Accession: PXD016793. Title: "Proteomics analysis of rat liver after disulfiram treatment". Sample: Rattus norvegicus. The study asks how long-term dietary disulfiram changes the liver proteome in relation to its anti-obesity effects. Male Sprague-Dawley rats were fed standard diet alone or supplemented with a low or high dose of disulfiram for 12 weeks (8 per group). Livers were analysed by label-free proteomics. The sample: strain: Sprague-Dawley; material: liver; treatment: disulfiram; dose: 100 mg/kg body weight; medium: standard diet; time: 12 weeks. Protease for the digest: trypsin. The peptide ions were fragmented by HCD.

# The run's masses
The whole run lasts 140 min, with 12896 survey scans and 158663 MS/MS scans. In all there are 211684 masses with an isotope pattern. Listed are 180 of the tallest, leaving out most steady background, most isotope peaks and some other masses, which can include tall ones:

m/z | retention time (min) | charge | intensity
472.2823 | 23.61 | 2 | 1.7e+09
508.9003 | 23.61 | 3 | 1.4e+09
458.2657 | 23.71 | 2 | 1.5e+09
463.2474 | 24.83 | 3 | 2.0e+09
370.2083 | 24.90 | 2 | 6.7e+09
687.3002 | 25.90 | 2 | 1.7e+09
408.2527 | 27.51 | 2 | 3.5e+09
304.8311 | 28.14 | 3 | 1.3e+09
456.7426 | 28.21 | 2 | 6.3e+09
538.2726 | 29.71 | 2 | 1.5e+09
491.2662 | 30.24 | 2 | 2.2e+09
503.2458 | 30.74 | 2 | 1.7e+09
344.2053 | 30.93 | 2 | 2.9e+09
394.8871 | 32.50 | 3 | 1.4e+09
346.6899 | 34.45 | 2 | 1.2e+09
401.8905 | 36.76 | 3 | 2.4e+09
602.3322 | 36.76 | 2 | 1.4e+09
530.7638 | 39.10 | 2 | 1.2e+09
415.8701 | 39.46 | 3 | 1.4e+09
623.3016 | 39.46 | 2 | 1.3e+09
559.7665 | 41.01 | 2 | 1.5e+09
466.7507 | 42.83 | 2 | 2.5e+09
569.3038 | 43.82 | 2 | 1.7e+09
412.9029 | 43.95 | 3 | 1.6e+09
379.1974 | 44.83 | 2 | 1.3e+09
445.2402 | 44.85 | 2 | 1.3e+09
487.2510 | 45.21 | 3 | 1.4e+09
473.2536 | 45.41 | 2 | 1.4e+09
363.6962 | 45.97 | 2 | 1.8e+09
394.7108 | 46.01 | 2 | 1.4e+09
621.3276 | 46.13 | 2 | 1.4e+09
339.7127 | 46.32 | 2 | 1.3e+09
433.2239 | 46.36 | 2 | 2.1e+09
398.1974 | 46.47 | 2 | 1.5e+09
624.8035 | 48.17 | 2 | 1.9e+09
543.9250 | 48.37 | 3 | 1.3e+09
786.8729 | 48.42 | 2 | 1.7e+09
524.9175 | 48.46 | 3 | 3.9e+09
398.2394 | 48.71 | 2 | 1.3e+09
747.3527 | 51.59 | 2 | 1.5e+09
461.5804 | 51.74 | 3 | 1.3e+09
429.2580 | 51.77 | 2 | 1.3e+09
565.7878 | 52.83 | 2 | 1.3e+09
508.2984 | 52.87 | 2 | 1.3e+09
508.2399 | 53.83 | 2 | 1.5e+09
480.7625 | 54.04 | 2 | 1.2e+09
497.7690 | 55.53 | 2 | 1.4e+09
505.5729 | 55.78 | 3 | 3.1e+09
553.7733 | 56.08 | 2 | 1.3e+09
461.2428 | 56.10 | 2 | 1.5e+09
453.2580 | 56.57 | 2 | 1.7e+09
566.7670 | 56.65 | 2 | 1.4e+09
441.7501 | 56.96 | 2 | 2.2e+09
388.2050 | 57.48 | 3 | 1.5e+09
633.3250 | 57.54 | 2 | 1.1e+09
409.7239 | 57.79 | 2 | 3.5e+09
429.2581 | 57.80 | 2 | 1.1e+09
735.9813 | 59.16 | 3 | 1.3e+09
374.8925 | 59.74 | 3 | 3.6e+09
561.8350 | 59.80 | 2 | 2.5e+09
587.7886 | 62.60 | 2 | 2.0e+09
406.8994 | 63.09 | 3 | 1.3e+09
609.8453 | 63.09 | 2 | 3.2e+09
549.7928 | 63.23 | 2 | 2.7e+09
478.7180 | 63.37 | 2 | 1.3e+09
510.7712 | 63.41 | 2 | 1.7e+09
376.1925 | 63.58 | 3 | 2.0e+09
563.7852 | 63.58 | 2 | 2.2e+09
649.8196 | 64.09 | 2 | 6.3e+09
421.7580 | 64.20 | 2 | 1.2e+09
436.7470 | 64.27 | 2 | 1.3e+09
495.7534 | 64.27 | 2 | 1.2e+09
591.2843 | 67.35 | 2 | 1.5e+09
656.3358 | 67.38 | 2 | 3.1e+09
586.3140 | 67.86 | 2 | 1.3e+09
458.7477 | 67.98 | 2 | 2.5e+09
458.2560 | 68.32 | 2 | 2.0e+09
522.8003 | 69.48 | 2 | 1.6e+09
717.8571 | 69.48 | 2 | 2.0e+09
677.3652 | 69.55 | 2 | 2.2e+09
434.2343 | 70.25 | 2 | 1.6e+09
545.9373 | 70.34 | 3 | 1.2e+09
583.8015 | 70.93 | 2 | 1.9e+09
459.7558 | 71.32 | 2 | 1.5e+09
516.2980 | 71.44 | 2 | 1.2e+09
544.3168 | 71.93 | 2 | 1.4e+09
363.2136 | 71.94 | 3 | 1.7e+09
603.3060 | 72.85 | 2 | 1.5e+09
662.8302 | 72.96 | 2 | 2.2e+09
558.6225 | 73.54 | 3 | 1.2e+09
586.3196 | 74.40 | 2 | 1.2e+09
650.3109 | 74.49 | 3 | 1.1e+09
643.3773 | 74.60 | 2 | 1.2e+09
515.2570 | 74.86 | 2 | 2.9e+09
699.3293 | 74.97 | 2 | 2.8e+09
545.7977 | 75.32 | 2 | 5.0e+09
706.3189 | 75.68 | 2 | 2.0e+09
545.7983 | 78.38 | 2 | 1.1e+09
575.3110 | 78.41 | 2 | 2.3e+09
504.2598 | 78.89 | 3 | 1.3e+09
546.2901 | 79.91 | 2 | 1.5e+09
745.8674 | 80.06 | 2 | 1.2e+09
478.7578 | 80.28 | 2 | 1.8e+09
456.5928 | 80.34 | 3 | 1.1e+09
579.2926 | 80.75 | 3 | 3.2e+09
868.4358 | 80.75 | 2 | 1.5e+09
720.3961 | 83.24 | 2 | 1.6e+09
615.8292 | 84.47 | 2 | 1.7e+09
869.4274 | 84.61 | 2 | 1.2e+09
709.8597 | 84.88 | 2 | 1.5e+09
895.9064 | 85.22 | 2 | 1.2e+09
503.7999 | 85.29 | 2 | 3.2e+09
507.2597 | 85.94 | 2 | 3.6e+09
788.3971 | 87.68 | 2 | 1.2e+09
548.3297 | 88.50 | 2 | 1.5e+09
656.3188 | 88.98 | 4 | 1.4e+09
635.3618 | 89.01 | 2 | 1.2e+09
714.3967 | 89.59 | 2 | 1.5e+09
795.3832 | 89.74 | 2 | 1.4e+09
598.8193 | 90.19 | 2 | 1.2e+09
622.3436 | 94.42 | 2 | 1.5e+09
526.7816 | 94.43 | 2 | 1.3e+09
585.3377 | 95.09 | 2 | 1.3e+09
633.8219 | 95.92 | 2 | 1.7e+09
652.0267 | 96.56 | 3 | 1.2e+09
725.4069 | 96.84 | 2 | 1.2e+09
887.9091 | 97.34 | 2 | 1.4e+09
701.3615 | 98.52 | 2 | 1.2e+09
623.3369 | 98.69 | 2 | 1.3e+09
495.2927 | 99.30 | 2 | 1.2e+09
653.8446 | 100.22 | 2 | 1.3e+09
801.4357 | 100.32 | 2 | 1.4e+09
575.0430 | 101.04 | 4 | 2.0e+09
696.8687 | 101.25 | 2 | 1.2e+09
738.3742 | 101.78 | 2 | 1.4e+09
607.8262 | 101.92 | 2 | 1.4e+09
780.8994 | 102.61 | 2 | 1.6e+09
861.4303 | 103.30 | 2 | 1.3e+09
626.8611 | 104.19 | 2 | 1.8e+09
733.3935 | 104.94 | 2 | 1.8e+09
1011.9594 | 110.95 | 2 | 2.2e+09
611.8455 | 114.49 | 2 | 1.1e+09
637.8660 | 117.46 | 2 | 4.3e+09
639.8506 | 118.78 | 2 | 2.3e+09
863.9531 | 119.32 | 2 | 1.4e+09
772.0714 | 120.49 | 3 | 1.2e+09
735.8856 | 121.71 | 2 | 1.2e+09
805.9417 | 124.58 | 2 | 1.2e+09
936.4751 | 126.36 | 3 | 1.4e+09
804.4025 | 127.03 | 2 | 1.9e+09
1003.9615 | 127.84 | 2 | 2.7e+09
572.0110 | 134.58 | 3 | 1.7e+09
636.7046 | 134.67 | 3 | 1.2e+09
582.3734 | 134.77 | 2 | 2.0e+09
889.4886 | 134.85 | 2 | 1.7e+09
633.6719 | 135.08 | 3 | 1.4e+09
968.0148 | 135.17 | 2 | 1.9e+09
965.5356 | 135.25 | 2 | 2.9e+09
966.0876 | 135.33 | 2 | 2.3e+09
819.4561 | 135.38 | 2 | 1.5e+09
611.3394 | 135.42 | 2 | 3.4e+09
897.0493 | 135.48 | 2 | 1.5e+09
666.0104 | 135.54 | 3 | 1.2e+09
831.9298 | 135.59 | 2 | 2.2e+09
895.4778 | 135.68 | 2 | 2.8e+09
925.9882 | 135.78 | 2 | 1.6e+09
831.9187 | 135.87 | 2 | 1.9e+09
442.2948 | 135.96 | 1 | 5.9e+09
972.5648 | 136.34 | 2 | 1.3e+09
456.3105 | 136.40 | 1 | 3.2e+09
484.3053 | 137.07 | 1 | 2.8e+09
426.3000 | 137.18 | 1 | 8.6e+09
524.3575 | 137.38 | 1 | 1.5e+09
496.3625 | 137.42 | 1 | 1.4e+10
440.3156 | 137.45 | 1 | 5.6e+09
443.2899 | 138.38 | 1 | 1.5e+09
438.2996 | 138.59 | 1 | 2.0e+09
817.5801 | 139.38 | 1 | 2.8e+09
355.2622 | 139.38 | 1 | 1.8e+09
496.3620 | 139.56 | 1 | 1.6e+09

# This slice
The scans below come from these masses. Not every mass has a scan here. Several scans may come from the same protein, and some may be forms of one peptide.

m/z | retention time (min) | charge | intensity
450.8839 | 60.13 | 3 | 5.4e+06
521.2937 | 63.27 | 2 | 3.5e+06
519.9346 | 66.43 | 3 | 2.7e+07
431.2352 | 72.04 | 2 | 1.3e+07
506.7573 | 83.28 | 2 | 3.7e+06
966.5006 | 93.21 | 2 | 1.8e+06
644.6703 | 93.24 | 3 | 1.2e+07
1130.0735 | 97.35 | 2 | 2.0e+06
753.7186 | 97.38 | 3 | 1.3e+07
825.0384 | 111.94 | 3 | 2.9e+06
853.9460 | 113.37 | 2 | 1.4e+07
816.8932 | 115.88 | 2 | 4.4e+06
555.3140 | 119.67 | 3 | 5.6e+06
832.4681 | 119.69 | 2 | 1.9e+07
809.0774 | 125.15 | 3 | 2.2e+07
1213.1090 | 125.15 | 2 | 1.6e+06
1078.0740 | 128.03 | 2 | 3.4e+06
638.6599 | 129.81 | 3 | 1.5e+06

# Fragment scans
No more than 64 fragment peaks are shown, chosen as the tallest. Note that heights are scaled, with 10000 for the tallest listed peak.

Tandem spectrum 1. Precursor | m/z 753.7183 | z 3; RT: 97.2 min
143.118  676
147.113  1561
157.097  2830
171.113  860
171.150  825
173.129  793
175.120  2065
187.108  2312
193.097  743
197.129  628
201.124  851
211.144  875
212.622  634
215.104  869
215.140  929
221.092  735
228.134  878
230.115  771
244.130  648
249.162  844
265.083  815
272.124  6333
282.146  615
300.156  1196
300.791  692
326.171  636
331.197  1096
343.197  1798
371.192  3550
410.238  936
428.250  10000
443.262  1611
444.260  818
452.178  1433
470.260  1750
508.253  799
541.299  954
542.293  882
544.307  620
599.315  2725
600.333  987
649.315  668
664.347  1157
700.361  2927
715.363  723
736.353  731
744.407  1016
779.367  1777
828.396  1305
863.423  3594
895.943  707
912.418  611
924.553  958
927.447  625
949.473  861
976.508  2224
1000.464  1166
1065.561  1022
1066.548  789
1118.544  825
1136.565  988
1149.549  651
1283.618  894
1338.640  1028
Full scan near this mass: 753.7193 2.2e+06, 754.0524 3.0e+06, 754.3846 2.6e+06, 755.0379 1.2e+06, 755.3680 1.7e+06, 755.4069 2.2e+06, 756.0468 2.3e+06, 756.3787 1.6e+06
Proposed peptide: GVDVVVGGHTNTFLYTGNPPSK (prob. 99%)
Protein: 5'-nucleotidase (Nt5e, P21588)
Assignments: 428.250 = y4; 272.124 = b3; 863.423 = y8; 371.192 = b4; 700.361 = y7; 157.097 = b2; 599.315 = y6; 187.108 = int VD-CO; 976.508 = y9; 343.197 = a4; 470.260 = b5; 147.113 = y1; 331.197 = y3; 1136.565 = b12; 410.238 = y4-H2O; 542.293 = y5; 215.104 = int VD; 244.130 = a3; 282.146 = int PPS

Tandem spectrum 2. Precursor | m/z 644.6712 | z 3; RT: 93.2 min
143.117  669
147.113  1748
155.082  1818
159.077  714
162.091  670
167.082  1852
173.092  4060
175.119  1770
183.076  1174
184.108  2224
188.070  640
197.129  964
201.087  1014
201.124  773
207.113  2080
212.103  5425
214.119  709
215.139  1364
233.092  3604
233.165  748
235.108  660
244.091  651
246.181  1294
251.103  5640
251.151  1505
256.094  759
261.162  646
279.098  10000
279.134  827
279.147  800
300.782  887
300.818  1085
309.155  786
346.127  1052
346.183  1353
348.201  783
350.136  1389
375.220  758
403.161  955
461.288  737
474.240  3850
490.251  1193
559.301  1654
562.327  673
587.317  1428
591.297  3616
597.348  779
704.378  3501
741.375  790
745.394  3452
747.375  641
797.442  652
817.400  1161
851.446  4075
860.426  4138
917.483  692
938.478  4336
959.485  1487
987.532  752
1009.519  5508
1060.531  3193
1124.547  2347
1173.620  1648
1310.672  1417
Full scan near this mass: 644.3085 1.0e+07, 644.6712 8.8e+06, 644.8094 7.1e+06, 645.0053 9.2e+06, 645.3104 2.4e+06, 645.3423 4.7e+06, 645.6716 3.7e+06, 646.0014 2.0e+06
Proposed peptide: EAPNPIHLTVDTGLQNGR (prob. 99%)
Protein: Eukaryotic translation initiation factor 3 subunit F (Eif3f, D4AC36)
Assignments: 860.426 = y8; 173.092 = a2; 474.240 = y4; 745.394 = y7; 1060.531 = y10; 175.119 = y1; 559.301 = int PNPIH; 1173.620 = y11; 959.485 = y9; 587.317 = y5; 1310.672 = y12; 346.183 = y3; 183.076 = b2-H2O; 201.087 = b2; 741.375 = b7-H2O; 309.155 = int PNP; 348.201 = int PIH; 461.288 = int PIHL

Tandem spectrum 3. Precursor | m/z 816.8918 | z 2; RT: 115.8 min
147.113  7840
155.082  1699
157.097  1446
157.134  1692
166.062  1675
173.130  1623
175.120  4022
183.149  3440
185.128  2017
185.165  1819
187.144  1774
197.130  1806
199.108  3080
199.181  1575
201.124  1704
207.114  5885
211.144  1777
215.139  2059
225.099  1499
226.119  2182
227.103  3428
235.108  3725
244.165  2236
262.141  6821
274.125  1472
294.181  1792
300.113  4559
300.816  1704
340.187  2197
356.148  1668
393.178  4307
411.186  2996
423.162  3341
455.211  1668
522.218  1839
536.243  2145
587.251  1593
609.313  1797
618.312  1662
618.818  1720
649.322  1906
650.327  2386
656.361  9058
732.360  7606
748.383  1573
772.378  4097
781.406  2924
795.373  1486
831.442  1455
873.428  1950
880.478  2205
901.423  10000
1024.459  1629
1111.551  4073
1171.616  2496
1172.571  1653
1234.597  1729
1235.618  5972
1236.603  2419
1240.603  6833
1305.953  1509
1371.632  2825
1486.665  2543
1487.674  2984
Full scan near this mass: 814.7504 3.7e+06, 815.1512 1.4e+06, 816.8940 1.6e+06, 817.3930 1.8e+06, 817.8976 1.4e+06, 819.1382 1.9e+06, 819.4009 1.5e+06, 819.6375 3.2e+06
Proposed peptide: C(pyrocam)RVPIYEPLEMDK (prob. 75%)
Protein: 5'-nucleotidase (Nt5e, P21588), if the peptide is right
Assignments: 901.423 = b7; 147.113 = y1; 732.360 = y6; 1240.603 = b10; 262.141 = y2; 300.113 = b2; 393.178 = y3; 772.378 = b6; 1111.551 = b9; 1487.674 = b12 isotope; 1371.632 = b11; 1486.665 = b12; 340.187 = int EPL; 873.428 = a7; 522.218 = y4; 609.313 = b5; 1234.597 = y10; 1024.459 = y8

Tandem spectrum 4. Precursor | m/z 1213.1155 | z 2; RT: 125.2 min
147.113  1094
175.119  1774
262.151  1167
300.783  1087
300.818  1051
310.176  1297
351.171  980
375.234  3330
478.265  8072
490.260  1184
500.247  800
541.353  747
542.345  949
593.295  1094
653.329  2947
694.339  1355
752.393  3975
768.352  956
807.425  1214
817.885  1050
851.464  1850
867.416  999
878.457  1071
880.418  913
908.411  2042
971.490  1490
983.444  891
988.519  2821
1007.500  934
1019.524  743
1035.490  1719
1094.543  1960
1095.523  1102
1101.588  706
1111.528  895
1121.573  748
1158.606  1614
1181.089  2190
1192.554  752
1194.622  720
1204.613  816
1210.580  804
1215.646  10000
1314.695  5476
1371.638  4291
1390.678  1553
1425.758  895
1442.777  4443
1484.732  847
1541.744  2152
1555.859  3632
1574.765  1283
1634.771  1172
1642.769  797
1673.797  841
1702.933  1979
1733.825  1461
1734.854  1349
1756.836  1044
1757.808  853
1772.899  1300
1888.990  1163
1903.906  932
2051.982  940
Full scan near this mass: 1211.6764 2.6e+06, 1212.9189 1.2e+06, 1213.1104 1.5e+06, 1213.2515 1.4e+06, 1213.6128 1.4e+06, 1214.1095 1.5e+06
Proposed peptide: YGQSTGEFLQVGGIHVVYDISR (prob. 99%)
Protein: 5'-nucleotidase (Nt5e, P21588)
Assignments: 1215.646 = y11; 1314.695 = y12; 1442.777 = y13; 752.393 = y6; 1555.859 = y14; 375.234 = y3; 653.329 = y5; 988.519 = y8; 1702.933 = y15; 1094.543 = y20-NH3^2+; 851.464 = y7; 175.119 = y1; 1158.606 = y10; 971.490 = y8-NH3; 1772.899 = b17; 1574.765 = b15; 490.260 = y4; 262.151 = y2; 1888.990 = y17; 1425.758 = y13-NH3; 983.444 = b9; 1204.613 = prec-NH3^2+; 1210.580 = b11; 1192.554 = b11-H2O; 1101.588 = y9
Likely also present: MKGYSFGHPSSVAGEVVFNTGLGGYSEALTDPAYK, 3+, precursor 1212.92. Ions: 147.113 = y1; 310.176 = y2; 478.265 = y4; 593.295 = y5; 694.339 = y6; 807.425 = y7; 878.457 = y8; 908.411 = b8; 1007.500 = y9; 1371.638 = y13; 1484.732 = y14; 1541.744 = y15; 1634.771 = b16; 1733.825 = b17; 1756.836 = y17; 1903.906 = y18

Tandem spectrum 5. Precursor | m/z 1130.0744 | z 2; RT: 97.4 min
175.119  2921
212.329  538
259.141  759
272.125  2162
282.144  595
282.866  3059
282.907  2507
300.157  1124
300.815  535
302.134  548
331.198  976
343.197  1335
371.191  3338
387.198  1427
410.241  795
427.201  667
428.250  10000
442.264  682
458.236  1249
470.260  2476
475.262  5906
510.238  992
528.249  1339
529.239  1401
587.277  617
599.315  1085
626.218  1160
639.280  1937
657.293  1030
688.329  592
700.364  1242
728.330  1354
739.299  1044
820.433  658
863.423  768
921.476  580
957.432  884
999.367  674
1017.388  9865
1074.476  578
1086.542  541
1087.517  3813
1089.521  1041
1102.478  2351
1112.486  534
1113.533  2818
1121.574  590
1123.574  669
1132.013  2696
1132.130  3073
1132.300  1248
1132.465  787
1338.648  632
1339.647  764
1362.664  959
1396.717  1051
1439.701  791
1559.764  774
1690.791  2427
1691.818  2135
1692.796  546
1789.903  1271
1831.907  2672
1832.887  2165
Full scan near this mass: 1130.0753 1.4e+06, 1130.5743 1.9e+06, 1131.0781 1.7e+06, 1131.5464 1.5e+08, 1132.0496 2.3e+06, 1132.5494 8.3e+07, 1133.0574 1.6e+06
The same neutral mass as scan 1, at another charge and at about the same time. Recurring here: that scan's b3, b4, b5, y3, y4, y6, y7 and y8.
Proposed peptide: GVDVVVGGHTNTFLYTGNPPSK (prob. 99%)
Protein: 5'-nucleotidase (Nt5e, P21588)
Assignments: 428.250 = y4; 371.191 = b4; 1831.907 = b18; 470.260 = b5; 1690.791 = y16; 272.125 = b3; 343.197 = a4; 1789.903 = y17; 700.364 = y7; 599.315 = y6; 1396.717 = b14; 331.198 = y3; 410.241 = y4-H2O; 1439.701 = y13; 1559.764 = b15; 863.423 = y8; 1339.647 = y12 isotope; 442.264 = a5; 1123.574 = y10; 820.433 = b9; 1338.648 = y12; 282.144 = int PPS; 1121.574 = prec-NH3^2+; 921.476 = b10

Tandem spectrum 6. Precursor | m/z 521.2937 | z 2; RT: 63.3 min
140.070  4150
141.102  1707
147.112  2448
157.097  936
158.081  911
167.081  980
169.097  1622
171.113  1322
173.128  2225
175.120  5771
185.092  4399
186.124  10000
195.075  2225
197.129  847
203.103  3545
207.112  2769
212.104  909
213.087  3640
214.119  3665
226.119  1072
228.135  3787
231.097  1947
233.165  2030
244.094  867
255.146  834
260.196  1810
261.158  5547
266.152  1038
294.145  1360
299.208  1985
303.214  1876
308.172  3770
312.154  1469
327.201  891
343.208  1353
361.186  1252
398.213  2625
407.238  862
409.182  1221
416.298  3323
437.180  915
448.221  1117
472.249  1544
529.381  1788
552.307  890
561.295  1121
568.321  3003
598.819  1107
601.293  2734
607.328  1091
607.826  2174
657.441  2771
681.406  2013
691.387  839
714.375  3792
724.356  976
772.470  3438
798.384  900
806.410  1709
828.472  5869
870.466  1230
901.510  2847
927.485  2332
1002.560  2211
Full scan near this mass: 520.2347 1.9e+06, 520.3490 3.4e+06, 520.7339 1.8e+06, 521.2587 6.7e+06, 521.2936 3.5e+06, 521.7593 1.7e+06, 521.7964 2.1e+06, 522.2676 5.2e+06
Proposed peptide: LGGVIEEAPR via the M+1 peak (prob. 90%)
Assignments: 175.120 = y1; 714.375 = y6; 228.135 = b3; 601.293 = y5; 927.485 = y9; 299.208 = a4; 472.249 = y4; 343.208 = y3; 171.113 = b2; 870.466 = y8; 327.201 = b4; 255.146 = y2-NH3
Likely also present: ETVQTTEDQILKR, 3+, precursor 520.95. Ions: 231.097 = b2; 303.214 = y2; 416.298 = y3; 529.381 = y4; 657.441 = y5; 772.470 = y6; 901.510 = y7; 1002.560 = y8

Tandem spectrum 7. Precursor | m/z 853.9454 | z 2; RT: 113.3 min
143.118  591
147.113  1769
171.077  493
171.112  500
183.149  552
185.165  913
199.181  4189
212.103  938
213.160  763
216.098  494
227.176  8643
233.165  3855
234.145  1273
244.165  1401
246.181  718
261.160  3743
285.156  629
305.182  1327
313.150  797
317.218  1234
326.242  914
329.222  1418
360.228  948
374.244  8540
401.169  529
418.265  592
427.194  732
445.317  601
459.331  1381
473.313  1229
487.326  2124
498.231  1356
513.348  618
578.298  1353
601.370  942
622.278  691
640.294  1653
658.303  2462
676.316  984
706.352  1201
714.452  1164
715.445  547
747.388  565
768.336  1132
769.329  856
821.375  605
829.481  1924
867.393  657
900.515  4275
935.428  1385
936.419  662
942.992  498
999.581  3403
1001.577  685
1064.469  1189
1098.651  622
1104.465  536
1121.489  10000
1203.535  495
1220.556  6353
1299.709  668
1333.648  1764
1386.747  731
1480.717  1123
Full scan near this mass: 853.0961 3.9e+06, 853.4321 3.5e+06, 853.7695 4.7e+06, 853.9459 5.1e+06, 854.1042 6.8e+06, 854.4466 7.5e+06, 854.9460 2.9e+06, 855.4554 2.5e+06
Proposed peptide: ILFIVGENDQC(cam)LASK (prob. 99%)
Protein: Acyl-coenzyme A amino acid N-acyltransferase 2 (Acnat2, Q5FVR5)
Assignments: 1121.489 = y10; 227.176 = b2; 374.244 = b3; 1220.556 = y11; 199.181 = a2; 233.165 = int LF-CO; 261.160 = int LF; 487.326 = b4; 147.113 = y1; 1333.648 = y12; 935.428 = y8; 459.331 = a4; 578.298 = y5; 305.182 = y3; 234.145 = y2; 473.313 = int LFIV; 706.352 = y6; 1064.469 = y9; 1480.717 = y13; 360.228 = int FIV; 185.165 = int IV-CO; 213.160 = int IV; 821.375 = y7; 418.265 = y4; 1104.465 = y10-NH3; 1203.535 = y11-NH3

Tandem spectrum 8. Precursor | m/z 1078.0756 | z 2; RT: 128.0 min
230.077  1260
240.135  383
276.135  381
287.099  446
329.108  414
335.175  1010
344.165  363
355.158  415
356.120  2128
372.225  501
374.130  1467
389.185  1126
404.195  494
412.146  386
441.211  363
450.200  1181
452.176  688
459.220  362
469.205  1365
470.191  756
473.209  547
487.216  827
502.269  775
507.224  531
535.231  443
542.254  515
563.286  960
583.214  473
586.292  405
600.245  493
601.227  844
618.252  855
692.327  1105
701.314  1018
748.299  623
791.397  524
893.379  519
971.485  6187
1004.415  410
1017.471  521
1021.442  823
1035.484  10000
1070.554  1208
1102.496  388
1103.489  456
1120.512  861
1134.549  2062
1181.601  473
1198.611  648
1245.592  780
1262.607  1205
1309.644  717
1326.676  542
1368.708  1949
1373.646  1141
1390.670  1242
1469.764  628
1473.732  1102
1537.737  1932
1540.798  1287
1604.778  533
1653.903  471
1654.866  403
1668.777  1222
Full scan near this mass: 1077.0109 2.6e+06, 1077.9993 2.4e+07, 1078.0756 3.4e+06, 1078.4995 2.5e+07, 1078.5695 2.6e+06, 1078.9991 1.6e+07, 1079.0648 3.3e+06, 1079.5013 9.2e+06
Proposed peptide: M(ox)LQLIATPSNALADEPVSIR (prob. 90%)
Protein: Acyl-coenzyme A amino acid N-acyltransferase 2 (Acnat2, Q5FVR5)
Assignments: 1368.708 = y13; 1540.798 = y15; 389.185 = b3; 502.269 = b4; 1469.764 = y14

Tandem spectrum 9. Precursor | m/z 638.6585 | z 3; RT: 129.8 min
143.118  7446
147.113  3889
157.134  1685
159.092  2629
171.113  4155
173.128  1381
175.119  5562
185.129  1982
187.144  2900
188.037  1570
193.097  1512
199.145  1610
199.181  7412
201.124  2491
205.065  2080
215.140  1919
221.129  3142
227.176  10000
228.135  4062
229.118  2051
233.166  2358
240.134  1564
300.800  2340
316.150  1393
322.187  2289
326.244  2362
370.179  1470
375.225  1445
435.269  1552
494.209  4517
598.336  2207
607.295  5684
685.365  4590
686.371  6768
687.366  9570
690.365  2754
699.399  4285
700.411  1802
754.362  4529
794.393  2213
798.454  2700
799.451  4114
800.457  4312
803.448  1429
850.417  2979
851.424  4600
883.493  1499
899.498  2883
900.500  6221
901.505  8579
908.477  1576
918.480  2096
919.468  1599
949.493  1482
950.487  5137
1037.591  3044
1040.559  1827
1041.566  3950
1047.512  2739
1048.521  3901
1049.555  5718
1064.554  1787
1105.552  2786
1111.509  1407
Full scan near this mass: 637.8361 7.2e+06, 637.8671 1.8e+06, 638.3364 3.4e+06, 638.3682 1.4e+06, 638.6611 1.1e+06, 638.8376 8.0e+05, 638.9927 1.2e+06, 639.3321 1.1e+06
Proposed peptide: HQNNIFIEDISDIVEK (prob. 99%)
Protein: Rho guanine nucleotide exchange factor 26 (Arhgef26, D4A1D2)
Assignments: 607.295 = b5; 754.362 = b6; 494.209 = b4; 147.113 = y1; 850.417 = b7-NH3; 690.365 = y6; 1047.512 = y9; 918.480 = y8; 375.225 = y3; 803.448 = y7; 1111.509 = b9
Likely also present: GLGM(ox)TLSYLFR, 2+, precursor 637.33. Ions: 171.113 = b2; 175.119 = y1; 228.135 = b3; 322.187 = y2; 435.269 = y3; 598.336 = y4; 685.365 = y5; 798.454 = y6; 899.498 = y7

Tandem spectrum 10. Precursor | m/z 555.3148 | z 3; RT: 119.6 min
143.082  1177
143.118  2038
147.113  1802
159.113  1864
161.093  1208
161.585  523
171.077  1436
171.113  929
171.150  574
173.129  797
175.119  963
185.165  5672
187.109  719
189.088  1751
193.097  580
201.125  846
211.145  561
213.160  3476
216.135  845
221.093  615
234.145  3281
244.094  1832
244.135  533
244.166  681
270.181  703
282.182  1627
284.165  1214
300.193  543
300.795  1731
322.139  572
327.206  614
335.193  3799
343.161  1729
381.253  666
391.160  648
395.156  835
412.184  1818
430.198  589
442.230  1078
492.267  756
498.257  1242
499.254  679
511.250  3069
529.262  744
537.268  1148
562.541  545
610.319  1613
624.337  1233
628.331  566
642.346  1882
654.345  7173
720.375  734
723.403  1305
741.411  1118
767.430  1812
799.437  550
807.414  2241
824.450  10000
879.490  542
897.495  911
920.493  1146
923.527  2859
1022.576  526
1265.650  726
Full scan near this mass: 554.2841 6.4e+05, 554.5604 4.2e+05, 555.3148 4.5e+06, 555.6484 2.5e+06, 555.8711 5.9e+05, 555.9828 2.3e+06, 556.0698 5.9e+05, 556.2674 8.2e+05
Proposed peptide: VLSVGGEVVGIVGYTSK (prob. 99%)
Protein: 5'-nucleotidase (Nt5e, P21588)
Assignments: 824.450 = y8; 654.345 = y6; 185.165 = a2; 335.193 = y3; 213.160 = b2; 234.145 = y2; 923.527 = y9; 807.414 = y8-NH3; 143.118 = int GI-CO; 642.346 = b7; 159.113 = int SV-CO; 244.094 = int GGE; 767.430 = y7; 147.113 = y1; 189.088 = int TS; 343.161 = int VGGE; 282.182 = b3-H2O; 171.077 = int TS-H2O; 723.403 = b8-H2O; 498.257 = y4; 624.337 = b7-H2O; 161.093 = int TS-CO; 537.268 = y5-H2O; 741.411 = b8; 171.113 = int GI; 897.495 = b10; 201.125 = int LS; 216.135 = y2-H2O; 173.129 = int LS-CO; 187.109 = int SV; 270.181 = int VGI; 381.253 = b4-H2O; 221.093 = int GY; 193.097 = int GY-CO; 322.139 = int GYT; 300.193 = b3; 879.490 = b10-H2O; 1022.576 = y10

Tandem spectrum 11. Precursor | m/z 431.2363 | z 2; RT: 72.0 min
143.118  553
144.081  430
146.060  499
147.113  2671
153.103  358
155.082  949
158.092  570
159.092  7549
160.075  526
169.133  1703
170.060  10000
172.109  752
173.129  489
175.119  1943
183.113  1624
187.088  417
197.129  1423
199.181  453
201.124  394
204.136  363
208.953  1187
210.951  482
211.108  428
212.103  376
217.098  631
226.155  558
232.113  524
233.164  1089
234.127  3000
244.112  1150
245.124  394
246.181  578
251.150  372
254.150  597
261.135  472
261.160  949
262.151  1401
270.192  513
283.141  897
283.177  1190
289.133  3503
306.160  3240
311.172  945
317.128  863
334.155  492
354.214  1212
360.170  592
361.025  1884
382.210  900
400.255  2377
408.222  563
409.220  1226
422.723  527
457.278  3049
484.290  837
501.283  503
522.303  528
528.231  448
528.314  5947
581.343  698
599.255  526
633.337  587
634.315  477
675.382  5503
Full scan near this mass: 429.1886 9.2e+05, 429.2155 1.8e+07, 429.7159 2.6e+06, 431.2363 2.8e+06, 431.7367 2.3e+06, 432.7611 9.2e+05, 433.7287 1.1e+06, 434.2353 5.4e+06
Proposed peptide: WFAGPGVK (prob. 99%)
Protein: Acyl-coenzyme A amino acid N-acyltransferase 2 (Acnat2, Q5FVR5)
Assignments: 159.092 = W immonium; 528.314 = y6; 675.382 = y7; 306.160 = a2; 457.278 = y5; 147.113 = y1; 400.255 = y4; 311.172 = int GPGV; 283.141 = int AGPG; 254.150 = int PGV; 246.181 = y2; 422.723 = prec-NH3^2+; 334.155 = b2; 212.103 = int GPG

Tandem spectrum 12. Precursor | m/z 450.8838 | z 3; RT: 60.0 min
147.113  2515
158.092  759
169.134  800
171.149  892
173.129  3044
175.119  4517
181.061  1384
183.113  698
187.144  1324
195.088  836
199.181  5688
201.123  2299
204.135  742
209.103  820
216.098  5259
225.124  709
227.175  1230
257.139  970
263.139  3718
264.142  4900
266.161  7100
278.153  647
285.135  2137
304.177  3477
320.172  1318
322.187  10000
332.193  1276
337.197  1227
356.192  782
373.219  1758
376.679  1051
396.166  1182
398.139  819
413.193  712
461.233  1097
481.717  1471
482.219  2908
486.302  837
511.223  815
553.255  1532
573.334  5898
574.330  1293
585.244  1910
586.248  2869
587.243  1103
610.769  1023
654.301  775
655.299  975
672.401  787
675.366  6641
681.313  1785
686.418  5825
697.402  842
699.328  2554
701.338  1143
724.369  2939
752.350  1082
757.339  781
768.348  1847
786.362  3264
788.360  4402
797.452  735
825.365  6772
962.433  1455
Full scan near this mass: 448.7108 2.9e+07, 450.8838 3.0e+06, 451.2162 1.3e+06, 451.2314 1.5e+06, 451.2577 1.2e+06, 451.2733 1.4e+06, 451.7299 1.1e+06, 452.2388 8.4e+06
Proposed peptide: IQFHGSGAAC(cam)FR (prob. 99%)
Protein: Acyl-coenzyme A amino acid N-acyltransferase 2 (Acnat2, Q5FVR5)
Assignments: 322.187 = y2; 825.365 = y8; 216.098 = int SGA; 175.119 = y1; 304.177 = y2-H2O; 482.219 = y3; 768.348 = y7; 681.313 = y6; 553.255 = y4; 481.717 = y9^2+; 962.433 = y9; 610.769 = y11-NH3^2+; 158.092 = y1-NH3; 413.193 = y8^2+; 225.124 = b2-NH3

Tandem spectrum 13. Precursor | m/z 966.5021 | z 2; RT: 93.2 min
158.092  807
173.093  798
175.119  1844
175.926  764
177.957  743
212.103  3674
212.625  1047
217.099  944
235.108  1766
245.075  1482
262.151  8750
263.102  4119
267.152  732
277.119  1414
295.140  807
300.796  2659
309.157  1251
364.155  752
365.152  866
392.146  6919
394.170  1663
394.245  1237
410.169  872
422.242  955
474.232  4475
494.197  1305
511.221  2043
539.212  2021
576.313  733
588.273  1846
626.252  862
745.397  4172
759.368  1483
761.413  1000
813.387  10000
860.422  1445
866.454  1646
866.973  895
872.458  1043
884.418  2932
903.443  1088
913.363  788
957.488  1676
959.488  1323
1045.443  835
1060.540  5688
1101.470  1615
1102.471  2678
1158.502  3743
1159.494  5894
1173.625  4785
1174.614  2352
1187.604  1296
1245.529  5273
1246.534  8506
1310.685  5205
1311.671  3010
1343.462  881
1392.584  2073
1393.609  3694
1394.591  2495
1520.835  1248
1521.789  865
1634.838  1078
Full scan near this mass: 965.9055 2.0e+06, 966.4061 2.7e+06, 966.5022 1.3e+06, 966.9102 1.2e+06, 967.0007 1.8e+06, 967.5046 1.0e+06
Same neutral mass as scan 2, in a different charge state and at about the same time. Recurring here: scan 2's y1, y7, y8, y9, y10, y11 and y12.
Proposed peptide: EAPNPIHLTVDTGLQNGR (prob. 99%)
Protein: Eukaryotic translation initiation factor 3 subunit F (Eif3f, D4AC36)
Assignments: 1060.540 = y10; 1310.685 = y12; 1173.625 = y11; 745.397 = y7; 175.119 = y1; 957.488 = prec-H2O^2+; 394.170 = b4-H2O; 866.454 = y16^2+; 759.368 = b7; 860.422 = y8; 959.488 = y9; 1187.604 = b11; 309.157 = int PNP; 1520.835 = y14; 1634.838 = y15; 872.458 = b8; 422.242 = int PNPI; 158.092 = y1-NH3; 173.093 = a2
Likely also present: FDEFFSGGC(cam)APGANPDSR, 2+, precursor 965.91. Ions: 262.151 = y2; 263.102 = b2; 392.146 = b3; 474.232 = y4; 539.212 = b4; 588.273 = y5; 813.387 = y8; 884.418 = y9; 1101.470 = y11; 1158.502 = y12; 1245.529 = y13

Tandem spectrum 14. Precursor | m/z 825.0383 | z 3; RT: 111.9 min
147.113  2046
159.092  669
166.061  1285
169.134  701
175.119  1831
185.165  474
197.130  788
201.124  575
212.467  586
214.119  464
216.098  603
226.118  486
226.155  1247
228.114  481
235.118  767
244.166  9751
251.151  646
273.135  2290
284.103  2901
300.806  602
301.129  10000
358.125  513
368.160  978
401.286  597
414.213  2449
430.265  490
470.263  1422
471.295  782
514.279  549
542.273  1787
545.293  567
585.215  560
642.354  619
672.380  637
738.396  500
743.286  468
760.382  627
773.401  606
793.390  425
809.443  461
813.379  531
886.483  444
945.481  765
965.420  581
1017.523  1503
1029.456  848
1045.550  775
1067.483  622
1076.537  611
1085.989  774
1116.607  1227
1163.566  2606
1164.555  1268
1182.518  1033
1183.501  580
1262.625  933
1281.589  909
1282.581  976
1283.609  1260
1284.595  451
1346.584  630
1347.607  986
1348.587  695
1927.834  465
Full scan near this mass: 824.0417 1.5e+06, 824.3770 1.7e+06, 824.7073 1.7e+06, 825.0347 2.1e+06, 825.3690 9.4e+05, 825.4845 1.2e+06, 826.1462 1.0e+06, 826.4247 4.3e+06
Proposed peptide: HPDEM(ox)FWNHVSMC(cam)IVNGGGIR via the M+1 peak (prob. 70%); else HPDEMFW(ox)NHVSMC(cam)IVNGGGIR via the M+1 peak (prob. 10%)
Protein: 5'-nucleotidase (Nt5e, P21588)
Assignments under the best match: 1163.566 = y11; 175.119 = y1; 1262.625 = y12; 235.118 = b2; 945.481 = y9; 159.092 = W immonium; 672.380 = y7; 1076.537 = y10

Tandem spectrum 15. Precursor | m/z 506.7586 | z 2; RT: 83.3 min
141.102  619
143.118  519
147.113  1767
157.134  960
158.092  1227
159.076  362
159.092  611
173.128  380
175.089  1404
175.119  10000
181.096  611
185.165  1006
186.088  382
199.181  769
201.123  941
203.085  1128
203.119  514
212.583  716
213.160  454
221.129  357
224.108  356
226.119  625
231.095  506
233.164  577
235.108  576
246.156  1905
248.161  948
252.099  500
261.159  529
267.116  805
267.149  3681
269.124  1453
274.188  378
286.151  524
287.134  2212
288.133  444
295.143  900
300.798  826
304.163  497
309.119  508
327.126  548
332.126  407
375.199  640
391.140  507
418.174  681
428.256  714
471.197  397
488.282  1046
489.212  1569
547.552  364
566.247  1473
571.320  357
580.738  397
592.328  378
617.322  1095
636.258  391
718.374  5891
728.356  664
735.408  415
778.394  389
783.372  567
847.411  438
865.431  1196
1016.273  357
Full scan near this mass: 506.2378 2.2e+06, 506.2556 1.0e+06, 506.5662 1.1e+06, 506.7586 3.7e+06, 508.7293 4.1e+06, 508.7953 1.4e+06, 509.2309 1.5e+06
Proposed peptide: FFTELEAR (prob. 99%)
Protein: Rho guanine nucleotide exchange factor 26 (Arhgef26, D4A1D2)
Assignments: 175.119 = y1; 718.374 = y6; 267.149 = a2; 246.156 = y2; 158.092 = y1-NH3; 617.322 = y5; 488.282 = y4; 295.143 = b2; 375.199 = y3

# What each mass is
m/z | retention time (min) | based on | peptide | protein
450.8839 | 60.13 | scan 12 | IQFHGSGAAC(cam)FR | Acnat2
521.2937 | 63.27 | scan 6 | LGGVIEEAPR via the M+1 peak | -
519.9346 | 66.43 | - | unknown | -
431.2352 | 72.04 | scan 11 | WFAGPGVK | Acnat2
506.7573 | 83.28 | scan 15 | FFTELEAR | Arhgef26
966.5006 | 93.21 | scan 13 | EAPNPIHLTVDTGLQNGR | Eif3f
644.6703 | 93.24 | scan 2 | EAPNPIHLTVDTGLQNGR | Eif3f
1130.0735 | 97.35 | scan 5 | GVDVVVGGHTNTFLYTGNPPSK | Nt5e
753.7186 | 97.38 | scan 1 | GVDVVVGGHTNTFLYTGNPPSK | Nt5e
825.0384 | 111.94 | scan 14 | HPDEM(ox)FWNHVSMC(cam)IVNGGGIR via the M+1 peak (site uncertain) | Nt5e
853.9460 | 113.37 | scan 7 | ILFIVGENDQC(cam)LASK | Acnat2
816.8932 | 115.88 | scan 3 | C(pyrocam)RVPIYEPLEMDK (uncertain) | Nt5e, if the peptide is right
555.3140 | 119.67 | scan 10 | VLSVGGEVVGIVGYTSK | Nt5e
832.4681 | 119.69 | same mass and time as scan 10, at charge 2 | VLSVGGEVVGIVGYTSK | Nt5e
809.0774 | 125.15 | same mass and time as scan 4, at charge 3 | YGQSTGEFLQVGGIHVVYDISR | Nt5e
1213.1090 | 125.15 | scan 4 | YGQSTGEFLQVGGIHVVYDISR | Nt5e
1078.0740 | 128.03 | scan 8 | M(ox)LQLIATPSNALADEPVSIR | Acnat2
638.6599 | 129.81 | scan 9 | HQNNIFIEDISDIVEK | Arhgef26

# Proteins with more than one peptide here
- Scans 1, 4, 5, 10 and 14: 4 peptides of 5'-nucleotidase (Nt5e, P21588). These scans cover residues 165-181, 237-258, 377-397 and 444-465 of its 576 residues. Scan 3 may belong here too.
- Scans 7, 8, 11 and 12: 4 peptides of Acyl-coenzyme A amino acid N-acyltransferase 2 (Acnat2, Q5FVR5). These scans cover residues 1-20, 130-137, 284-295 and 319-333 of its 418 residues.
- Scans 9 and 15: 2 peptides of Rho guanine nucleotide exchange factor 26 (Arhgef26, D4A1D2). These scans cover residues 495-518 of its 869 residues.